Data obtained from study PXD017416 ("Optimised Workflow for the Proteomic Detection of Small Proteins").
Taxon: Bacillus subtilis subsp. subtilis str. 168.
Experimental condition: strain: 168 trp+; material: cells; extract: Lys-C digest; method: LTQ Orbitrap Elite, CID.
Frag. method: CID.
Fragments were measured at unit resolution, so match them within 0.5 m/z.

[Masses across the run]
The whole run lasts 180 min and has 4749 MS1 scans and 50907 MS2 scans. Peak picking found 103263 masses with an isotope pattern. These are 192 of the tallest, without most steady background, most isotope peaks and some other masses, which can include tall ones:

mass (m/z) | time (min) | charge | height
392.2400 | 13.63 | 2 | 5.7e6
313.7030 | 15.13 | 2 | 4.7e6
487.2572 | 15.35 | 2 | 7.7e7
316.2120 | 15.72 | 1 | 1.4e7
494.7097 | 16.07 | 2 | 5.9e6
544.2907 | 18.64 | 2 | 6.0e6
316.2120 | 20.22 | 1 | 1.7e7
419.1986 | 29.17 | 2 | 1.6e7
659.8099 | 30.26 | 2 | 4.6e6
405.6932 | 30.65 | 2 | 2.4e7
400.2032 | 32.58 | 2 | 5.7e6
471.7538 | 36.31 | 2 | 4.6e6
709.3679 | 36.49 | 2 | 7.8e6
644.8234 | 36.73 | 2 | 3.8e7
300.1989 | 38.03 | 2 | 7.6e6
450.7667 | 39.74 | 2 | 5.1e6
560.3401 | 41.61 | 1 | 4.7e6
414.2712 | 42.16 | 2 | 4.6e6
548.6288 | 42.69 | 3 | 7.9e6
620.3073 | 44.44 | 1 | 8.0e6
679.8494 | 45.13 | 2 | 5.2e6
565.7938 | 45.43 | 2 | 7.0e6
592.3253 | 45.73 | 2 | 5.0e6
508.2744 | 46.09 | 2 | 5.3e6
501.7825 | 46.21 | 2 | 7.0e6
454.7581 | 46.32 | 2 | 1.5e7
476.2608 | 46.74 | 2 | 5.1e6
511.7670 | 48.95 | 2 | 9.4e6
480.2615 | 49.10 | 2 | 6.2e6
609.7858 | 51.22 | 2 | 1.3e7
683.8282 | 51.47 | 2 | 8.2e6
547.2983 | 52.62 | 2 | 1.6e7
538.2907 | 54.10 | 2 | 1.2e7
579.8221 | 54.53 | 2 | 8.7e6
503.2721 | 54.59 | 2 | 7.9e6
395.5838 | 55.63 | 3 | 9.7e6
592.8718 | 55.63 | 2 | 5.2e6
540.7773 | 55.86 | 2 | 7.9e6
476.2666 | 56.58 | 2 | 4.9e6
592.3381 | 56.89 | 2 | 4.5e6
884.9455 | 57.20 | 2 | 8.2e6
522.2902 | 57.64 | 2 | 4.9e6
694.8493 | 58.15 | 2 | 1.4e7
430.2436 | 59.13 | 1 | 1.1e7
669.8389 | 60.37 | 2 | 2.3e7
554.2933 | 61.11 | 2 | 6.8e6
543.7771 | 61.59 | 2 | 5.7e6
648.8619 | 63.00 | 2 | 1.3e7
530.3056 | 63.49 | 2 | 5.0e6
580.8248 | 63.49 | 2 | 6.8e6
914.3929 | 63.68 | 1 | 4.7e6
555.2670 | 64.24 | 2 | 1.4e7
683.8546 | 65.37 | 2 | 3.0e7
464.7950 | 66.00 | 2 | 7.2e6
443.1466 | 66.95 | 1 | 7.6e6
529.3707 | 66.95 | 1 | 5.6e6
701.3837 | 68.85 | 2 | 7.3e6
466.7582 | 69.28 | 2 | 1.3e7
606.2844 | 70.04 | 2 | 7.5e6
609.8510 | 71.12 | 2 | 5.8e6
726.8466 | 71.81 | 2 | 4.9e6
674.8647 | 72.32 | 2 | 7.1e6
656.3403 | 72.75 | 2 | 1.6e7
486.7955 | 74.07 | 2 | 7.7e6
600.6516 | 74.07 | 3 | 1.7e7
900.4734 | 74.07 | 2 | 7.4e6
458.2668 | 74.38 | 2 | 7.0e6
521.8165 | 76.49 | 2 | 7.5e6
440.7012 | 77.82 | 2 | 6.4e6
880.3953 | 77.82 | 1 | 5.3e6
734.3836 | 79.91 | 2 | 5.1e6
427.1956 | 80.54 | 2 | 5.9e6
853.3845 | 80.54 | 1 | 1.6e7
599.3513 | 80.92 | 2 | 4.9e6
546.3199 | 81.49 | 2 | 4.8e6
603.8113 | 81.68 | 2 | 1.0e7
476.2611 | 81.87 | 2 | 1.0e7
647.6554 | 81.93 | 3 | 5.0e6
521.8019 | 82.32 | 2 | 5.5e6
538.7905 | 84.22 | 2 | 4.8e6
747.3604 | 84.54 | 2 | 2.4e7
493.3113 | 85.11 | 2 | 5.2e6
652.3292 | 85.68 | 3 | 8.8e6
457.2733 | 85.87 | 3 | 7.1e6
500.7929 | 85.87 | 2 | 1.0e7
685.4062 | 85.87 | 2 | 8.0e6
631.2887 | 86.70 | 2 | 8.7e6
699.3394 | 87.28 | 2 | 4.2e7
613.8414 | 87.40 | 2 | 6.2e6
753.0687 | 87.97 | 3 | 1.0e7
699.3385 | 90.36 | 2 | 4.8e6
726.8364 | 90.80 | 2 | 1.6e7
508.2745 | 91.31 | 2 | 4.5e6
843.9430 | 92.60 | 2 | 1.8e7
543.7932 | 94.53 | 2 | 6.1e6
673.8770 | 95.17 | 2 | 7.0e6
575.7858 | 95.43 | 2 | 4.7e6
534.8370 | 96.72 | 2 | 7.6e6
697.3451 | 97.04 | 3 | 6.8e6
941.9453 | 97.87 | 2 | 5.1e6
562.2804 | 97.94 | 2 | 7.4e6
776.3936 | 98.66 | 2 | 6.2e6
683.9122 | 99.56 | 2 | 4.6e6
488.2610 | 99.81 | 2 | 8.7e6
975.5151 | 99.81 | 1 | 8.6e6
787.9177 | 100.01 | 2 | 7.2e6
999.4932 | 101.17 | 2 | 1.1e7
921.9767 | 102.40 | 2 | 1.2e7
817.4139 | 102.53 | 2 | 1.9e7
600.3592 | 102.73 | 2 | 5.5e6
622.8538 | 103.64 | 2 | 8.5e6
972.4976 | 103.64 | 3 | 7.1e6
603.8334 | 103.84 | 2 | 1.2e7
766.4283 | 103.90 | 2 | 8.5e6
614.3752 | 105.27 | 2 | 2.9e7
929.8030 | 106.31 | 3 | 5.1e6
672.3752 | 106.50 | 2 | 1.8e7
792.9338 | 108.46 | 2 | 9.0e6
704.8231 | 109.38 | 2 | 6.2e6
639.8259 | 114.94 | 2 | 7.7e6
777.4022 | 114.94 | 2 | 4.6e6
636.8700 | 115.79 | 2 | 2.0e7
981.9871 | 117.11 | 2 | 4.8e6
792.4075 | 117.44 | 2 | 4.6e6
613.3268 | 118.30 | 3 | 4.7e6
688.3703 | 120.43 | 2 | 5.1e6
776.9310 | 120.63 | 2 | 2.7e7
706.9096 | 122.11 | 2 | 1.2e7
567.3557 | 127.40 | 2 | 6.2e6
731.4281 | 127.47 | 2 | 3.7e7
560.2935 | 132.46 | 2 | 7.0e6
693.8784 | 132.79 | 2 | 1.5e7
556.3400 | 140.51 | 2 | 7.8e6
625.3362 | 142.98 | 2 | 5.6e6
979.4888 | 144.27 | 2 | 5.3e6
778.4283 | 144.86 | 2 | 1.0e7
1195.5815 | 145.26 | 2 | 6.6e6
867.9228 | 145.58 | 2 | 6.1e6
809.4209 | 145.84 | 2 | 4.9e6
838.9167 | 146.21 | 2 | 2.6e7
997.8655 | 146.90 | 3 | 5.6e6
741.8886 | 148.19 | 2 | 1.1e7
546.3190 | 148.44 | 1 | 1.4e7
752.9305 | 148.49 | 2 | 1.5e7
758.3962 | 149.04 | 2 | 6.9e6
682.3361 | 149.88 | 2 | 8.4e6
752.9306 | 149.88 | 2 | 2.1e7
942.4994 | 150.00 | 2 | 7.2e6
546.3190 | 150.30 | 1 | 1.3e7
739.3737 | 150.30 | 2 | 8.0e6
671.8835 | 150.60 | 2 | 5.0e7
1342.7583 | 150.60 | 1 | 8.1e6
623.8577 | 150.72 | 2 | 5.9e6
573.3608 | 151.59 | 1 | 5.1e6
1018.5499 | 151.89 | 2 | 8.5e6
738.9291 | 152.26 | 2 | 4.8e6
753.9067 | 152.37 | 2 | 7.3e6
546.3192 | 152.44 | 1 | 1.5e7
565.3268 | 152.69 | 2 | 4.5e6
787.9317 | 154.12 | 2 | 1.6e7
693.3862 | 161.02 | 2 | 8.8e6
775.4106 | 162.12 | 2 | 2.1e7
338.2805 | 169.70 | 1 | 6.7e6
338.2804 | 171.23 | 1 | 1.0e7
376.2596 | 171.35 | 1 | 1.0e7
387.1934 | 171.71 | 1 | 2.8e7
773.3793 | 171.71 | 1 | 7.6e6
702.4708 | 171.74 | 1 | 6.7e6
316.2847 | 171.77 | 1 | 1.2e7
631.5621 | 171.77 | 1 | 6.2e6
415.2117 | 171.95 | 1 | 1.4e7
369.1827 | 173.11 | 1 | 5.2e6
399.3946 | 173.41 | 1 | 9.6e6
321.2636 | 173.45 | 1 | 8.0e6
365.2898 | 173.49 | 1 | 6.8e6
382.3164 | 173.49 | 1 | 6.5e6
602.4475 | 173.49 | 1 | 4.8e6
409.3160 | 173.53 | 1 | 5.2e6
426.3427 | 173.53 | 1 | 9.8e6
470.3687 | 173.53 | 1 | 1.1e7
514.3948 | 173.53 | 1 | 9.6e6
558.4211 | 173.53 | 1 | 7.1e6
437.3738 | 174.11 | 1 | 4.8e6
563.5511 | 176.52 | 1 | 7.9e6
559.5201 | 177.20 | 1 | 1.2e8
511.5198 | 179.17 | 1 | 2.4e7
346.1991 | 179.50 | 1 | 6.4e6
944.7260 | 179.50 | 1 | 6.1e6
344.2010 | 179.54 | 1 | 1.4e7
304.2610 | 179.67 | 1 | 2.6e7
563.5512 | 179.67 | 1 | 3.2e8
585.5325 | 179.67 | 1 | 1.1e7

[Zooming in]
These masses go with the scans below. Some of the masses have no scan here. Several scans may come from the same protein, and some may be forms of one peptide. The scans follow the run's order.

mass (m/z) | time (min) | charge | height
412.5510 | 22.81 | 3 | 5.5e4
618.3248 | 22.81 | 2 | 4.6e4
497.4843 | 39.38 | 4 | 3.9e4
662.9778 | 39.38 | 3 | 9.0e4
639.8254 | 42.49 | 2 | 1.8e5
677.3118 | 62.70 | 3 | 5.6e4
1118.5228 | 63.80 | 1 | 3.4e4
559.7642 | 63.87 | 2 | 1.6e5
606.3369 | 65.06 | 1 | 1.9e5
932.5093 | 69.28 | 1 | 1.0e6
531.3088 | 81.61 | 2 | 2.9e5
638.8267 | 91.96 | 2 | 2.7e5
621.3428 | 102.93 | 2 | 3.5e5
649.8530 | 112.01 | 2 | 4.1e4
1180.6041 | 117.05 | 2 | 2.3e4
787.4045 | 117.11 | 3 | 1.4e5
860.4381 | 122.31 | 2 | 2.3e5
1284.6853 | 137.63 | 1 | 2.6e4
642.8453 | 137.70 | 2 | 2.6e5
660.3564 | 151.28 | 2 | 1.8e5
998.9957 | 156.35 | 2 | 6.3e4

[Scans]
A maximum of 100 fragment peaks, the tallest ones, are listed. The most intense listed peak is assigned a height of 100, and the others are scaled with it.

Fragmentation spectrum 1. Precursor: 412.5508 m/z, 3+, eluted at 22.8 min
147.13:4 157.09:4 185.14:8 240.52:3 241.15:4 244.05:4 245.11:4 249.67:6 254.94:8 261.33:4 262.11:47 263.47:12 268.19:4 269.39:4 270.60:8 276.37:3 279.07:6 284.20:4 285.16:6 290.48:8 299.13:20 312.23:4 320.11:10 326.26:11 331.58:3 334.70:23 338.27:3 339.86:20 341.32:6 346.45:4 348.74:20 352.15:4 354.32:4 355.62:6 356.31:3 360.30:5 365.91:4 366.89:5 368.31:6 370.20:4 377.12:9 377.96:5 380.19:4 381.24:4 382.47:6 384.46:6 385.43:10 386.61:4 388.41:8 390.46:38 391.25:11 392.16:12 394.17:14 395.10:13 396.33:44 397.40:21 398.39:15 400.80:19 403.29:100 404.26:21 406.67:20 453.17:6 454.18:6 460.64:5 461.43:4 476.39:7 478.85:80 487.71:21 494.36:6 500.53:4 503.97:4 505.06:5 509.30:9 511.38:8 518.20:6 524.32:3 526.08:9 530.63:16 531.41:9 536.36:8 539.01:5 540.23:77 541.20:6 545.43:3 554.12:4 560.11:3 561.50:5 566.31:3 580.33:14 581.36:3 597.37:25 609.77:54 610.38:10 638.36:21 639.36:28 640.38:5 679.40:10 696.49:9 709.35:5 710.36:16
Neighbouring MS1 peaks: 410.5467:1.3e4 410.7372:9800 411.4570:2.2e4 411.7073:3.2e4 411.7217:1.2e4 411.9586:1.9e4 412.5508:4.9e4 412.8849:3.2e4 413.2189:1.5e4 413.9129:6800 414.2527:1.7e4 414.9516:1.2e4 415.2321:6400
Labelled peaks:
mz,ion
147.13,y1
262.11,y2
270.60,y4 2+
285.16,b2
299.13,b5 2+
320.11,y5 2+
339.86,b6-H2O 2+
348.74,b6 2+
377.12,y3
406.67,p-H2O 3+
478.85,b8-H2O 2+
487.71,b8 2+
509.30,b4-NH3
540.23,y4
541.20,y4 isotope
597.37,b5
639.36,y5
640.38,y5 isotope
696.49,b6
710.36,y6
Top candidate: QRIQAVYDDK (0.99)

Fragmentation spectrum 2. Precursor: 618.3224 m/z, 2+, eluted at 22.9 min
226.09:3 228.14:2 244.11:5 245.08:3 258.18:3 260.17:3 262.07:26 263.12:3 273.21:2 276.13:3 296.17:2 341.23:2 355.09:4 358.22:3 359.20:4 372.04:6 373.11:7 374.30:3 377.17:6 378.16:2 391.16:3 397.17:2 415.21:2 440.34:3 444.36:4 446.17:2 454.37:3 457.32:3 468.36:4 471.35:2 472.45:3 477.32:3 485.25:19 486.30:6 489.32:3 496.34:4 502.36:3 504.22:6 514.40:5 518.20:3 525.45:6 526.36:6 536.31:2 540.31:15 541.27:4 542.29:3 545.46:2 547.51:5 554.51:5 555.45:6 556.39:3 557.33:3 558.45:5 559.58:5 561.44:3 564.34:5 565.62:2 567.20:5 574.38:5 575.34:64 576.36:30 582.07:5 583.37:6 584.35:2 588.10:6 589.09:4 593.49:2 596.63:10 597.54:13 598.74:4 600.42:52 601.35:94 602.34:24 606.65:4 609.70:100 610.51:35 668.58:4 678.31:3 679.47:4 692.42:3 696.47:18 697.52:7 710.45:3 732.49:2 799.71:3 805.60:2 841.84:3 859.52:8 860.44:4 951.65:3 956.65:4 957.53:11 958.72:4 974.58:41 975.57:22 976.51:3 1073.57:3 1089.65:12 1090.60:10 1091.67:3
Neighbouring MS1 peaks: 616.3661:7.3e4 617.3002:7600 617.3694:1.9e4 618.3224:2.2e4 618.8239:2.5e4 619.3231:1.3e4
The same neutral mass as scan 1, at another charge and at about the same time. The peaks in common include that scan's b5, b6, y2, y3, y4 and y6.
Labelled peaks:
mz,ion
262.07,y2
359.20,y3-H2O
377.17,y3
378.16,y3 isotope
540.31,y4
541.27,y4 isotope
597.54,b5
609.70,p-H2O 2+
679.47,b6-NH3
692.42,y6-H2O
696.47,b6
697.52,b6 isotope
710.45,y6
859.52,b7
860.44,b7 isotope
956.65,b8-H2O
957.53,b8-NH3
958.72,b8-NH3 isotope
974.58,b8
975.57,b8 isotope
1089.65,b9 or y9-H2O
Top candidate: QRIQAVYDDK (0.99)

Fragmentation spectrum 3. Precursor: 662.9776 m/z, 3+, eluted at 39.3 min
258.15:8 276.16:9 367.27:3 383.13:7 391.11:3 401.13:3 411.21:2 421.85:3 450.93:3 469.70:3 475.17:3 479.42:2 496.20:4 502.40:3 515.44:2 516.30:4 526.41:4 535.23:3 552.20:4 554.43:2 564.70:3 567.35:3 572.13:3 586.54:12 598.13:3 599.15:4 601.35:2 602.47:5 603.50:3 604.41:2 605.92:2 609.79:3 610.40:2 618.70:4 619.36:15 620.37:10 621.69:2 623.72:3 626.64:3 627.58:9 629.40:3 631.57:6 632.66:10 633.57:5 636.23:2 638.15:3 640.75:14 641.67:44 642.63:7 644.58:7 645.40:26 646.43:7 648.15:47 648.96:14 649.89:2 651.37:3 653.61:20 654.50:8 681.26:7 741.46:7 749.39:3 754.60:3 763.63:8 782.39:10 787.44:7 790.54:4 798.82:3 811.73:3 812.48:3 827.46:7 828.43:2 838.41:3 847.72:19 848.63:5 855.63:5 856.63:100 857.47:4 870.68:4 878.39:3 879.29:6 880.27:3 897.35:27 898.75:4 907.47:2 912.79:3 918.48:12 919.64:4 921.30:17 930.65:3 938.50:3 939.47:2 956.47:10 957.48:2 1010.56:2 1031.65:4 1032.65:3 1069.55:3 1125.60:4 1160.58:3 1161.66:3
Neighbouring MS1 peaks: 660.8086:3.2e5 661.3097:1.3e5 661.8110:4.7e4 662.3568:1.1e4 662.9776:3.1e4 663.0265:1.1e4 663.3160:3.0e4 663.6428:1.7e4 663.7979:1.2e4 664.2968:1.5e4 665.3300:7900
Labelled peaks:
mz,ion
276.16,y2
586.54,y15 3+
787.44,b7
827.46,y7
828.43,y7 isotope
856.63,b15 2+
918.48,b8
919.64,b8 isotope
921.30,b16 2+
956.47,y8
957.48,y8 isotope
1031.65,b9
1032.65,b9 isotope
1069.55,y9
1160.58,b10
1161.66,b10 isotope
Top candidate: TEERTLGMIENNHADEK (0.99)

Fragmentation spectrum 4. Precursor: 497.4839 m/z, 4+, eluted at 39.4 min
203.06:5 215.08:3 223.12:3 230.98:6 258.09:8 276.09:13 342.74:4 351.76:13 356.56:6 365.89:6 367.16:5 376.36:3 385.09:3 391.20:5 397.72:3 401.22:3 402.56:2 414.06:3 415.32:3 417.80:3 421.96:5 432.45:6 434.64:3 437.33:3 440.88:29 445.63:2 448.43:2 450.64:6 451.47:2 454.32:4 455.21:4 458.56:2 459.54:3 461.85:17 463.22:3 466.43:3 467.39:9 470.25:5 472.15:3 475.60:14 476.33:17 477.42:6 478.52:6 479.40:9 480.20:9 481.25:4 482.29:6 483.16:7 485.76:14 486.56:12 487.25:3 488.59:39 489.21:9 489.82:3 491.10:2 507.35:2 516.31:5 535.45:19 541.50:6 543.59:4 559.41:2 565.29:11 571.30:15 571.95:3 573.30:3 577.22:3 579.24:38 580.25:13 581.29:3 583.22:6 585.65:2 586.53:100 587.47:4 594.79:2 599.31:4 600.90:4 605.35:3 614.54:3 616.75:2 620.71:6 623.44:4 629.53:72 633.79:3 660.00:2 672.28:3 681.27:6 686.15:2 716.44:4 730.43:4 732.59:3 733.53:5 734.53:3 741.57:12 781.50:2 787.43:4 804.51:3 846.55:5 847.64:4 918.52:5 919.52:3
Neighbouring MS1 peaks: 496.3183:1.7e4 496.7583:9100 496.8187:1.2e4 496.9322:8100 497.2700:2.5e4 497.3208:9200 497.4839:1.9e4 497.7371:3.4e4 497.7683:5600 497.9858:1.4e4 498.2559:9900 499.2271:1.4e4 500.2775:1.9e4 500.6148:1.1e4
The same neutral mass as scan 3, in a different charge state and at about the same time. Recurring here: scan 3's b7, b8, y2 and y15 3+.
Labelled peaks:
mz,ion
276.09,y2
391.20,y3
535.45,y9 2+
586.53,y15 3+
629.53,y11 2+ or y16 3+
730.43,b6
787.43,b7
918.52,b8
919.52,b8 isotope
Top candidate: TEERTLGMIENNHADEK (0.99)

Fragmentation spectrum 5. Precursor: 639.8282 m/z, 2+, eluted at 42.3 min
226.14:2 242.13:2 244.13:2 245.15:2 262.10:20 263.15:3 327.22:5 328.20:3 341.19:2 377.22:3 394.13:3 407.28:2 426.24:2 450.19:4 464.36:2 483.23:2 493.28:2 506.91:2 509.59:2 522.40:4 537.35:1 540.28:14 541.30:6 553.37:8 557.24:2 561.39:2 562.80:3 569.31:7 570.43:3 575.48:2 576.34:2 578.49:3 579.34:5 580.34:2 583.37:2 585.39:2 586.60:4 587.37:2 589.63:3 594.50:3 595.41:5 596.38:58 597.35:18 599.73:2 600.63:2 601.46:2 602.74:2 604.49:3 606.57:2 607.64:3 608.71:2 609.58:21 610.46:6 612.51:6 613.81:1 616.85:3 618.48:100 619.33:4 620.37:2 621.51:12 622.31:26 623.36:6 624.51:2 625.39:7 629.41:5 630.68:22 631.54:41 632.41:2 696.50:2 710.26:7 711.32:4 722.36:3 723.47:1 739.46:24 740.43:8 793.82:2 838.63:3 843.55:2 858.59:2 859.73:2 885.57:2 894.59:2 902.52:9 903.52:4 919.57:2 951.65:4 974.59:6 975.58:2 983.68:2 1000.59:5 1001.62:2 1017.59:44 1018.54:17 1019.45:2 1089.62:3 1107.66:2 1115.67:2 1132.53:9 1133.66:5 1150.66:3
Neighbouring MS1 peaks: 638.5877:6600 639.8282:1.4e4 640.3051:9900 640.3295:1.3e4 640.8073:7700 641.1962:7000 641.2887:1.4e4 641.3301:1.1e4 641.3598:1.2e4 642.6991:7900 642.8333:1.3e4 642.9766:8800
Relative to scan 1, this peptide measures about 43.01 Da heavier. Shared peaks include that scan's y2, y3, y4 and y6. Shifted by that mass: scan 1's b2 to 328.20, b6 to 739.46.
Labelled peaks:
mz,ion
244.13,y2-H2O
262.10,y2
328.20,b2
377.22,y3
540.28,y4
569.31,b4
570.43,b4 isotope
622.31,b5-H2O or y5-NH3
630.68,p-H2O 2+
710.26,y6
711.32,y6 isotope
722.36,b6-NH3
723.47,b6-NH3 isotope
739.46,b6
740.43,b6 isotope
902.52,b7
903.52,b7 isotope
1000.59,b8-NH3
1001.62,b8-NH3 isotope
1017.59,b8
1018.54,b8 isotope
1089.62,y9-H2O
1132.53,b9
1133.66,b9 isotope
Top candidate: [Carbamyl]-QRIQAVYDDK (0.80)

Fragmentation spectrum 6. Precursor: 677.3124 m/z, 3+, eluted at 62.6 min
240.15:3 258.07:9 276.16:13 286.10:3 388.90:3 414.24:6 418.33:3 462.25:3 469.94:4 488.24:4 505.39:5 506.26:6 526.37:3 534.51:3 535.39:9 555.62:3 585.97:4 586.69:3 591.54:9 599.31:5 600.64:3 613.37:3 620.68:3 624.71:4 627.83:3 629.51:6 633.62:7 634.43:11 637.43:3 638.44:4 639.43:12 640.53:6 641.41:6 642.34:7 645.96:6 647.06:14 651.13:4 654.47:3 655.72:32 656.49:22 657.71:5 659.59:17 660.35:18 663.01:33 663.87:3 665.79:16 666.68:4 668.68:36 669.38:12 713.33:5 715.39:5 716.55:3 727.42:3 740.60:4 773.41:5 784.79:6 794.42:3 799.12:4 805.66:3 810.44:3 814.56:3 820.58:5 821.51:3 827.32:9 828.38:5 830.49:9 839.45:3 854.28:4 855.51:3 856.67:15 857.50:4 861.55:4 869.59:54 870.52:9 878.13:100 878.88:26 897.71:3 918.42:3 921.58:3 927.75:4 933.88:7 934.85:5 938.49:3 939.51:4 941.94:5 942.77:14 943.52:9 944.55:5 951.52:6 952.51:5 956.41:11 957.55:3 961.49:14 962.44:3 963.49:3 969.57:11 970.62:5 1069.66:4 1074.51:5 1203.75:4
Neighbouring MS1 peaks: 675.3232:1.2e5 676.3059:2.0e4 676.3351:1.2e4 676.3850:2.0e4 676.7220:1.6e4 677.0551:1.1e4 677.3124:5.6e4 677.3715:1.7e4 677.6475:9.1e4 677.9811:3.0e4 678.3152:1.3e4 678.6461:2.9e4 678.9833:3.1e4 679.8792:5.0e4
Against scan 3, this peptide measures about 43.00 Da heavier. Shared peaks include scan 3's y2, y7 and y8. Moved by the same mass, divided by the ion's charge: scan 3's b7 to 830.49, b8 to 961.49, b9 to 1074.51, b15 2+ to 878.13, b16 2+ to 942.77.
Labelled peaks:
mz,ion
276.16,y2
462.25,y4
535.39,y9 2+
599.31,y5
642.34,b5-H2O
659.59,b11 2+
660.35,b5
713.33,y6
773.41,b6
814.56,y14 2+
827.32,y7
828.38,y7 isotope
830.49,b7
878.13,b15 2+
942.77,b16 2+
956.41,y8
957.55,y8 isotope
961.49,b8
962.44,b8 isotope
1074.51,b9
Top candidate: [Carbamyl]-TEERTLGMIENNHADEK (0.85)

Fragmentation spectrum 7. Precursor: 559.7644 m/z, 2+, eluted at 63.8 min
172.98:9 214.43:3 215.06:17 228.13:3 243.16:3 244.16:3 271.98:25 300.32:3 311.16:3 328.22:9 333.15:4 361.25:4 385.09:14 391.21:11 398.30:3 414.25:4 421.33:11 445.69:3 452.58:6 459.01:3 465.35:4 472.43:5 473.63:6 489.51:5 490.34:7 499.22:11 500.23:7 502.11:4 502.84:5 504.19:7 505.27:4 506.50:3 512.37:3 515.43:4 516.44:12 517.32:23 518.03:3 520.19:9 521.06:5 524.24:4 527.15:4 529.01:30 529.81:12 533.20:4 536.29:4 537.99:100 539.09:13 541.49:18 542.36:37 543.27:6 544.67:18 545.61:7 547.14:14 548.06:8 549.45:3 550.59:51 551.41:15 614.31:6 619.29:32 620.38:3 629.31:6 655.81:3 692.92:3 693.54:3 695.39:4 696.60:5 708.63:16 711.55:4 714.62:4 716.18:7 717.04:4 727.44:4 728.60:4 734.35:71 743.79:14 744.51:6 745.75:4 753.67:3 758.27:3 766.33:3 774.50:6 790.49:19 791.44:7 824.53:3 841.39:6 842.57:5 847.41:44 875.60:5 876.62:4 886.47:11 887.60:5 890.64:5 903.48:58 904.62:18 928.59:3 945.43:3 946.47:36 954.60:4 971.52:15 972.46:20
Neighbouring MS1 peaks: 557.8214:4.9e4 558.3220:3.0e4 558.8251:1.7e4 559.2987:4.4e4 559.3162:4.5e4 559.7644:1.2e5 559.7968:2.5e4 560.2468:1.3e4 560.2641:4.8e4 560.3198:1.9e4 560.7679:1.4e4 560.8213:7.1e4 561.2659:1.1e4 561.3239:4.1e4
Labelled peaks:
mz,ion
172.98,b1
228.13,y2-H2O
244.16,a2
271.98,b2
361.25,y3
385.09,b3
490.34,y4
550.59,p-H2O 2+
619.29,y5
620.38,y5 isotope
629.31,b5
734.35,y6
758.27,b6
847.41,y7
946.47,y8
972.46,b8
Top candidate: [Carbamyl]-EVIDEEDVK (0.90)

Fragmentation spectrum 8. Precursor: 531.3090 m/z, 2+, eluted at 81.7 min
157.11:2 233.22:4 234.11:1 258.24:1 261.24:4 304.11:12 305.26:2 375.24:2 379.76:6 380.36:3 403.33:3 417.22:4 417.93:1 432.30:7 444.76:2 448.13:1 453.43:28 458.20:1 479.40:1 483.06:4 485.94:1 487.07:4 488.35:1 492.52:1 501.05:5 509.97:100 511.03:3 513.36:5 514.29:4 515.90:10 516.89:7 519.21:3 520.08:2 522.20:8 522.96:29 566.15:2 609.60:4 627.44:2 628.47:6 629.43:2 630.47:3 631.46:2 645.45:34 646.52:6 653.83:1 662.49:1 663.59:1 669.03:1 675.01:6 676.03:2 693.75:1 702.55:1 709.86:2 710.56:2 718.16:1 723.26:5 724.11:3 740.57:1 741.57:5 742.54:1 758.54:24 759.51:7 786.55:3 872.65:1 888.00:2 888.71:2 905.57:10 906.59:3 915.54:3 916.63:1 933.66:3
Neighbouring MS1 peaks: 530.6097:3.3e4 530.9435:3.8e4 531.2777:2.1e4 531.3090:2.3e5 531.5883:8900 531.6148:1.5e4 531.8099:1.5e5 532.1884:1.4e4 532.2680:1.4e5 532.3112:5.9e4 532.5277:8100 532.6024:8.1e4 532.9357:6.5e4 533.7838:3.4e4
Labelled peaks:
mz,ion
304.11,b2
379.76,y6 2+
417.22,b3
432.30,y3
453.43,y7 2+
522.20,p-H2O 2+
628.47,y5-NH3
629.43,y5-NH3 isotope
630.47,b5
645.45,y5
646.52,y5 isotope
758.54,y6
759.51,y6 isotope
786.55,b6
905.57,y7
906.59,y7 isotope
915.54,b7
916.63,b7 isotope
Top candidate: [Carbamyl]-LFINVREK (0.85)

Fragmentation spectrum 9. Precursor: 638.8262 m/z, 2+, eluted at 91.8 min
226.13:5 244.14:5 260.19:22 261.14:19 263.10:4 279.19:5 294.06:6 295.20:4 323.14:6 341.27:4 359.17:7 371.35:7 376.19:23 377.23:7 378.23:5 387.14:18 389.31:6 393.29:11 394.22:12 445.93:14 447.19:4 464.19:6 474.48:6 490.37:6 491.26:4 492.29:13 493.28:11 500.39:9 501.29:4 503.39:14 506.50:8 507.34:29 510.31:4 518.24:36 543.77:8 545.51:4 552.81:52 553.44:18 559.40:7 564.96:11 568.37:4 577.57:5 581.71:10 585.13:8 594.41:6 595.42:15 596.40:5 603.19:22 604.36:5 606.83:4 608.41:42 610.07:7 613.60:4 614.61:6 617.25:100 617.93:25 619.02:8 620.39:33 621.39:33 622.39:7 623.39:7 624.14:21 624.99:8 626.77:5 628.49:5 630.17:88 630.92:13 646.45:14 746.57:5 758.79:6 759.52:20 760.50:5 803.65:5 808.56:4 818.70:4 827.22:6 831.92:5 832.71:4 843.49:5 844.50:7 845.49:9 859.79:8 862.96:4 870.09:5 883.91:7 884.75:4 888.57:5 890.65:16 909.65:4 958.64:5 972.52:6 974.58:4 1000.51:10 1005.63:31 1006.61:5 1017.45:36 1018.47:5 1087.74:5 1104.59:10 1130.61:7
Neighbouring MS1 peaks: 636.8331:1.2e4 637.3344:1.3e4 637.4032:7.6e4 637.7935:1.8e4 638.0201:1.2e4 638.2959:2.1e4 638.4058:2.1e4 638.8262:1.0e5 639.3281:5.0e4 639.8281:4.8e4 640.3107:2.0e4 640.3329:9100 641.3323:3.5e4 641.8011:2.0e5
Labelled peaks: -
Top candidate: no peptide assigned

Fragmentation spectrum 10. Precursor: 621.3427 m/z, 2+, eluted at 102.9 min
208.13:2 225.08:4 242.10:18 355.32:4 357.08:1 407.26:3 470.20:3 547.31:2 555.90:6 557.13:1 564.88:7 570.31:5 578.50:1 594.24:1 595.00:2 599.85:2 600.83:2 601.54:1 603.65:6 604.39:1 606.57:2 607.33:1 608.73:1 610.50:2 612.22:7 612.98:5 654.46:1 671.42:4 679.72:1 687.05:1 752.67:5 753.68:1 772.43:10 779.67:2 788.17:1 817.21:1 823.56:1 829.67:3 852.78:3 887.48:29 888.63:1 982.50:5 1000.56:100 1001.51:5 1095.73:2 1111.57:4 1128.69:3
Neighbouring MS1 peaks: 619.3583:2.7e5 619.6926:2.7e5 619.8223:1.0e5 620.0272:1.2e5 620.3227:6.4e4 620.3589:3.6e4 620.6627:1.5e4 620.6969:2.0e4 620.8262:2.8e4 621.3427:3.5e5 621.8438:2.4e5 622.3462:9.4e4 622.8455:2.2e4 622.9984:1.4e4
Labelled peaks:
mz,ion
225.08,b2-NH3
242.10,b2
355.32,b3
407.26,y3
470.20,b4
555.90,y9-H2O 2+
564.88,y9 2+
570.31,y4
671.42,y5
772.43,y6
887.48,y7
888.63,y7 isotope
1000.56,y8
1001.51,y8 isotope
1111.57,y9-NH3
1128.69,y9
Top candidate: IQLDTTYFLK (0.99)

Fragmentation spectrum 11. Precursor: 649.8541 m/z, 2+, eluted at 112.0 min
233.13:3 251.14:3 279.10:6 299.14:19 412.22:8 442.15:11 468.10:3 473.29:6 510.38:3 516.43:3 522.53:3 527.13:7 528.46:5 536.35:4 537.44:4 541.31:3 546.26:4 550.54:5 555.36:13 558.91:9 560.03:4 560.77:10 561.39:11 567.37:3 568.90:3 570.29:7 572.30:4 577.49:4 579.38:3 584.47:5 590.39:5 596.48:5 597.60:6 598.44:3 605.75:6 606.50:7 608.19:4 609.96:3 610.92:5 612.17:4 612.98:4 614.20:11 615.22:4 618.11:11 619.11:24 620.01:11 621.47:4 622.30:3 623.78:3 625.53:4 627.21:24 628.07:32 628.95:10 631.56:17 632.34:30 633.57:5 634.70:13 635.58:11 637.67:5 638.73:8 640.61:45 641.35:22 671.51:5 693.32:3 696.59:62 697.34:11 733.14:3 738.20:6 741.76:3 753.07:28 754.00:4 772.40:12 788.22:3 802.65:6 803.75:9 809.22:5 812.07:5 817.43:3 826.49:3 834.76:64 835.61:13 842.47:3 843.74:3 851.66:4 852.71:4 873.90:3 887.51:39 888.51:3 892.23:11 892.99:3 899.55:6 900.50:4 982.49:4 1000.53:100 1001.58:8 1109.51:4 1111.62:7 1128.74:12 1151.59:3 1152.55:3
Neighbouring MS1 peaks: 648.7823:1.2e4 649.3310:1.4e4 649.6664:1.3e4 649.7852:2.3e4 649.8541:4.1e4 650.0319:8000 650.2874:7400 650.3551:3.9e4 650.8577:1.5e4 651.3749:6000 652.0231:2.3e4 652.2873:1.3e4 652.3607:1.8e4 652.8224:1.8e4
Relative to scan 10, this peptide measures about 57.02 Da heavier. Shared peaks include scan 10's y4, y6, y7, y8 and y9. Moved by the same mass: scan 10's b2 to 299.14, b3 to 412.22, b4 to 527.13.
Labelled peaks:
mz,ion
299.14,b2
412.22,b3
510.38,b4-NH3
527.13,b4
570.29,y4
628.07,b5
628.95,b5 isotope
640.61,p-H2O 2+
772.40,y6
887.51,y7
888.51,y7 isotope
892.23,b7
982.49,y8-H2O
1000.53,y8
1001.58,y8 isotope
1128.74,y9
1152.55,b9
Top candidate: [Carbamidomethyl]-IQLDTTYFLK (0.85)

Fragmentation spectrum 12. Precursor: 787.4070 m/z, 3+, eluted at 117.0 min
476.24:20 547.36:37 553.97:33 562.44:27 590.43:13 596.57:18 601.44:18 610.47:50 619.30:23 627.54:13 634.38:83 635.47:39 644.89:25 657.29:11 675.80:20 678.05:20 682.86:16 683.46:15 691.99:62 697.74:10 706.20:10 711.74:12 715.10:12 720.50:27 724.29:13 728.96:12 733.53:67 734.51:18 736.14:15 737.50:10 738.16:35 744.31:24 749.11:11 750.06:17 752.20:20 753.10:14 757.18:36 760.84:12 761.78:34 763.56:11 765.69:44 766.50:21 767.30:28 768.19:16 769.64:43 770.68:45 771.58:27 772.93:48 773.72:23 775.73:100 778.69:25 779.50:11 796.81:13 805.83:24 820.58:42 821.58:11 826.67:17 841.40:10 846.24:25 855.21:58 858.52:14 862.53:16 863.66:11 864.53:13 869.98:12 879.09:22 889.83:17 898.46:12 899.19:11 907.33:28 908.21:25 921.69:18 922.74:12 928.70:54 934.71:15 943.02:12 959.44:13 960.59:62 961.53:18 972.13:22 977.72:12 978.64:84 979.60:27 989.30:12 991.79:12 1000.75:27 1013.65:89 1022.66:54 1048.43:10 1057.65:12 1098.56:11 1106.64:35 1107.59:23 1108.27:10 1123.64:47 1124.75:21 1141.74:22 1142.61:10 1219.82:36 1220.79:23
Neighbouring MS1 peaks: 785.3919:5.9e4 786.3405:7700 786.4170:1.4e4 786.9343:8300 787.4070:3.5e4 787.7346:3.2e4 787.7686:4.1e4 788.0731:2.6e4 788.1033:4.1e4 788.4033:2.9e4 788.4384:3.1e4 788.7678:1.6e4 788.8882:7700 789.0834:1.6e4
Labelled peaks:
mz,ion
547.36,y5
553.97,b10 2+
610.47,b11 2+
634.38,y6
635.47,y6 isotope
691.99,b12 2+
720.50,b13 2+
733.53,y7
734.51,y7 isotope
750.06,y14 2+
820.58,y8
821.58,y8 isotope
862.53,b8
863.66,b8 isotope
921.69,y9
922.74,y9 isotope
960.59,b9-NH3 or y10-H2O
978.64,y10
979.60,y10 isotope
1000.75,b19 2+ or y18-H2O 2+
1106.64,b10
1107.59,b10 isotope
1141.74,y11
1142.61,y11 isotope
1219.82,b11
1220.79,b11 isotope
Top candidate: TAGLRSYLDELYGTSVSADLTK (0.99)

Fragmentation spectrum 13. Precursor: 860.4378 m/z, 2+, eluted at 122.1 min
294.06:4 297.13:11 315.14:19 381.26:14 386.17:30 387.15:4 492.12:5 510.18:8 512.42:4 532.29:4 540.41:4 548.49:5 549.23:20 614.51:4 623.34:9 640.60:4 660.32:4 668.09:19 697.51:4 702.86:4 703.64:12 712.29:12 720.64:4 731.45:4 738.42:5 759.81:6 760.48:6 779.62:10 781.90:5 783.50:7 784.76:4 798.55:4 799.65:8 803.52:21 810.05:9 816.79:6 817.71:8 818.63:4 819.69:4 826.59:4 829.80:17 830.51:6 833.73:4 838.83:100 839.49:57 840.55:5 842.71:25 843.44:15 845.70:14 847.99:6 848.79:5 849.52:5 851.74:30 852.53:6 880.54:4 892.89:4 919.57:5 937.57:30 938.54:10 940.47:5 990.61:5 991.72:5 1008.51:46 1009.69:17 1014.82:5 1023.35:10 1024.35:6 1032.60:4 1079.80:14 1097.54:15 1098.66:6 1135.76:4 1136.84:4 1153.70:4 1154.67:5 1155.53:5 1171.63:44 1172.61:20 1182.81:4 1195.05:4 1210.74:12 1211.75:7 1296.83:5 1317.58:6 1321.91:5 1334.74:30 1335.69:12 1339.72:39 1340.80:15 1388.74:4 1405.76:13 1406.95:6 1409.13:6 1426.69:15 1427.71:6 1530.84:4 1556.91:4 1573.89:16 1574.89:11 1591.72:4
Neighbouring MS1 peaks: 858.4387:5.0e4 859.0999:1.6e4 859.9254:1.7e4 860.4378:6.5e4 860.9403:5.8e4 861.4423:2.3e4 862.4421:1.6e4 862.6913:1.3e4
Labelled peaks:
mz,ion
294.06,y2
297.13,b3-H2O
315.14,b3
381.26,y3
386.17,b4
387.15,b4 isotope
510.18,y4
549.23,b5
623.34,y5
668.09,y11 2+
703.64,y12 2+
712.29,b6
779.62,y6
783.50,b7
803.52,y14 2+
849.52,y7-NH3
851.74,p-H2O 2+
919.57,y8-H2O
937.57,y8
938.54,y8 isotope
990.61,y9-H2O
1008.51,y9
1009.69,y9 isotope
1097.54,b10
1098.66,b10 isotope
1153.70,y10-H2O
1154.67,y10-NH3
1171.63,y10
1172.61,y10 isotope
1210.74,b11
1211.75,b11 isotope
1317.58,y11-NH3
1334.74,y11
1335.69,y11 isotope
1339.72,b12
1340.80,b12 isotope
1388.74,y12-NH3
1405.76,y12
1406.95,y12 isotope
1426.69,b13
1427.71,b13 isotope
1573.89,b14
1574.89,b14 isotope
Top candidate: [Carbamyl]-ASLAYYAASRIESFK (0.90)

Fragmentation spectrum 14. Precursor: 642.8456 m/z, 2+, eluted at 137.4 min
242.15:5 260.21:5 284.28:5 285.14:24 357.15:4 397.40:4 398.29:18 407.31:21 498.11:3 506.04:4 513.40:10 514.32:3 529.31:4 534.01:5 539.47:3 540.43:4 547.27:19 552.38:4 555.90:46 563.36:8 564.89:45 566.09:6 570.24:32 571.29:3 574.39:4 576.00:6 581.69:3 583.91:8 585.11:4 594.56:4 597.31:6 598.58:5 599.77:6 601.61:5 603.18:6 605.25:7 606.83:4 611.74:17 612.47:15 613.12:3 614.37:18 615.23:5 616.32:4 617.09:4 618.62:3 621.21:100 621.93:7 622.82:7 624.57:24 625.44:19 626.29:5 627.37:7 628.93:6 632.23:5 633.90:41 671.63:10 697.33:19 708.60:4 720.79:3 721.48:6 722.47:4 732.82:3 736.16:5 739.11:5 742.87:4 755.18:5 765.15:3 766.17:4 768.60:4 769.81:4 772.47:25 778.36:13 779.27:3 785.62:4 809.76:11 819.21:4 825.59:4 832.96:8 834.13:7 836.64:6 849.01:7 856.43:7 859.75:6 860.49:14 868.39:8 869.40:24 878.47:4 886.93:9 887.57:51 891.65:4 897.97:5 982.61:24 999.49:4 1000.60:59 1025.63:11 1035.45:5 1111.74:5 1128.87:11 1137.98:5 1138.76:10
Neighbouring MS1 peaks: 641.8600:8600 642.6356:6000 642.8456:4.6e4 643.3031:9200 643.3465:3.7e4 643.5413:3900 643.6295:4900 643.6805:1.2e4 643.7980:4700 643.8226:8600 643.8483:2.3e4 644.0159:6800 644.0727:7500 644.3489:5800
Against scan 11, the neutral mass is about 14.02 Da lighter. Shared peaks include scan 11's y4, y6, y7 and y8. Shifted by that mass: that scan's b2 to 285.14, b3 to 398.29, b4 to 513.40, b5 to 614.37, b7 to 878.47.
Labelled peaks:
mz,ion
260.21,y2
285.14,b2
398.29,b3
407.31,y3
513.40,b4
514.32,b4 isotope
552.38,y4-H2O
555.90,y9-H2O 2+
564.89,y9 2+
570.24,y4
571.29,y4 isotope
597.31,b5-NH3
614.37,b5
615.23,b5 isotope
633.90,p-H2O 2+
697.33,b6-H2O
772.47,y6
860.49,b7-H2O
869.40,y7-H2O
878.47,b7
887.57,y7
982.61,y8-H2O
1000.60,y8
1025.63,b8
1138.76,b9
Top candidate: [Carbamyl]-IQLDTTYFLK (0.90)

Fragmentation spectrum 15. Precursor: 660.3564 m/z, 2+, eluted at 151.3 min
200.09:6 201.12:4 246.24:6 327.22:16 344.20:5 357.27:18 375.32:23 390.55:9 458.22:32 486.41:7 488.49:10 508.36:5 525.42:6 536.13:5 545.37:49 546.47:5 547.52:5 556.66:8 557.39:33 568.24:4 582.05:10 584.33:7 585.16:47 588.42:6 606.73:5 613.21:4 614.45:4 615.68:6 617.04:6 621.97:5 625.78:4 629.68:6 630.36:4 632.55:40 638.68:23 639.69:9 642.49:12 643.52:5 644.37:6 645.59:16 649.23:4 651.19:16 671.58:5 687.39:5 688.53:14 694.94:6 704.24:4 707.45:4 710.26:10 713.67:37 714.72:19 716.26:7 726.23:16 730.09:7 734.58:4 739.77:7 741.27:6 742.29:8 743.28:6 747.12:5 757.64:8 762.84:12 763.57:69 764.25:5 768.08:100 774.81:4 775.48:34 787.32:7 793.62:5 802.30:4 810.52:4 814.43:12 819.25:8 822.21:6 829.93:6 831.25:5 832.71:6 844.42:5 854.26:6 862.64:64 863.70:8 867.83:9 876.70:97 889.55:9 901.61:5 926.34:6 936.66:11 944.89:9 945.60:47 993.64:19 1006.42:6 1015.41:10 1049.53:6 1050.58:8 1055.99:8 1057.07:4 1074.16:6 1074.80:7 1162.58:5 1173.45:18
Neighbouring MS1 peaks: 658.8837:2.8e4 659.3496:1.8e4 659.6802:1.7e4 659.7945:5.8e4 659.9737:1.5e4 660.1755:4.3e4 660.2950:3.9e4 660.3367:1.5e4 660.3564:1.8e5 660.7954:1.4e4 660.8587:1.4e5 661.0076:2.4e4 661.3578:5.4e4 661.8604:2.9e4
Labelled peaks:
mz,ion
246.24,y2
327.22,b3
357.27,y3-H2O
375.32,y3
458.22,b4
488.49,y4
545.37,y5
546.47,y5 isotope
557.39,b5
614.45,y6-H2O
632.55,y6
688.53,b6
763.57,y7
775.48,b7
814.43,b8-H2O
862.64,y8
863.70,y8 isotope
945.60,b9
993.64,y9
1074.80,b10
1173.45,b11
Top candidate: [Carbamyl]-GLLMVMSGIEVK (0.90)

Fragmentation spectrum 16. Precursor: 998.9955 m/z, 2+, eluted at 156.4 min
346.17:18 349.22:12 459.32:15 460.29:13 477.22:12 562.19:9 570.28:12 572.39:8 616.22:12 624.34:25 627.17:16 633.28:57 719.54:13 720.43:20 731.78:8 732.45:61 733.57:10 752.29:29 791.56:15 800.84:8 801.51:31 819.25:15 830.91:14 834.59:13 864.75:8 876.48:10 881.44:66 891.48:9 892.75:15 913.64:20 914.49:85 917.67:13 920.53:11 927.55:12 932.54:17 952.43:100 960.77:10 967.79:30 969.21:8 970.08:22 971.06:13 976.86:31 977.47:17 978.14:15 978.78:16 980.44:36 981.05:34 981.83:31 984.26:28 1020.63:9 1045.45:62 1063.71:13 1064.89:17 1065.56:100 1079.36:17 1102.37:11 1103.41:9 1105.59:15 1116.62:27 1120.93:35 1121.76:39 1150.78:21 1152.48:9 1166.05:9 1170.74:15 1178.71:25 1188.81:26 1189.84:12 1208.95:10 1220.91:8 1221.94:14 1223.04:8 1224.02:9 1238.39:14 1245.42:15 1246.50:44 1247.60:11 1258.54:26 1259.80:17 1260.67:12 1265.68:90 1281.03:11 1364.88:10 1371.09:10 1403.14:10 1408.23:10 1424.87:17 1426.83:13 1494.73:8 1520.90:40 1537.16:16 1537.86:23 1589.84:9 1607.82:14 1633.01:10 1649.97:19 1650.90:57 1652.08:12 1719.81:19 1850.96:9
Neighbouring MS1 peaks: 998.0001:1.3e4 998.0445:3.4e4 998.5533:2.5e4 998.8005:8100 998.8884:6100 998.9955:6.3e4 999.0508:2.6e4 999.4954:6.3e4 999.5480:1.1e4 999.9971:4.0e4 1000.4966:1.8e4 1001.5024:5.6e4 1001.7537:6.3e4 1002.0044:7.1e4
Labelled peaks:
mz,ion
349.22,y3
459.32,y4-H2O
477.22,y4
562.19,b4
616.22,b5-NH3
624.34,y5
633.28,b5
732.45,b6
733.57,b6 isotope
752.29,y6
801.51,b7-H2O
819.25,b7
881.44,y7
914.49,b8-H2O
920.53,y16 2+
932.54,b8
952.43,y8
1045.45,b9
1065.56,y9
1116.62,b10
1178.71,y10
1265.68,y11
1364.88,y12
1520.90,b13
1719.81,b15
1850.96,b16
Top candidate: [Carbamyl]-NFEQAVSIIAEQFQAMK (0.90)

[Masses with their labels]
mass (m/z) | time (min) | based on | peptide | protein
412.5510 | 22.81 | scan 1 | QRIQAVYDDK | ymfF
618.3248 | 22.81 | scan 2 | QRIQAVYDDK | ymfF
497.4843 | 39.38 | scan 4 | TEERTLGMIENNHADEK | ymfF
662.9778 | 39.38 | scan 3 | TEERTLGMIENNHADEK | ymfF
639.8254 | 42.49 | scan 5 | [Carbamyl]-QRIQAVYDDK (uncertain) | ymfF, if the peptide is right
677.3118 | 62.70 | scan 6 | [Carbamyl]-TEERTLGMIENNHADEK | ymfF
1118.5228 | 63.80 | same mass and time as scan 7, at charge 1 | [Carbamyl]-EVIDEEDVK | ymfF
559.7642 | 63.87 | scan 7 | [Carbamyl]-EVIDEEDVK | ymfF
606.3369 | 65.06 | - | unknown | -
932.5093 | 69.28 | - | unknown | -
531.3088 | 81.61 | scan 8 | [Carbamyl]-LFINVREK | ymfF
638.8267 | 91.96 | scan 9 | unknown | -
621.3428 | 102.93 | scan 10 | IQLDTTYFLK | ymfF
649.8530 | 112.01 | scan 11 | [Carbamidomethyl]-IQLDTTYFLK | ymfF
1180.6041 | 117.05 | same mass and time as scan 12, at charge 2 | TAGLRSYLDELYGTSVSADLTK | ymfF
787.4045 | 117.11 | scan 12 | TAGLRSYLDELYGTSVSADLTK | ymfF
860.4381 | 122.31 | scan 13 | [Carbamyl]-ASLAYYAASRIESFK | ymfF
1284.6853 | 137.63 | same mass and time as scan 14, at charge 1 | [Carbamyl]-IQLDTTYFLK | ymfF
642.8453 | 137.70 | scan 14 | [Carbamyl]-IQLDTTYFLK | ymfF
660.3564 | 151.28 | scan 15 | [Carbamyl]-GLLMVMSGIEVK | ymfF
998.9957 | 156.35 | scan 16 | [Carbamyl]-NFEQAVSIIAEQFQAMK | ymfF

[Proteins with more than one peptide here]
- Scans 1, 2, 3, 4, 6, 7, 8, 10, 11, 12, 13, 14, 15 and 16: 9 peptides of Probable inactive metalloprotease YmfF (ymfF, O31764). These scans cover residues 62-83, 144-153, 226-242, 247-255, 292-343 and 411-420 of its 426 residues. Scan 5 may belong here too.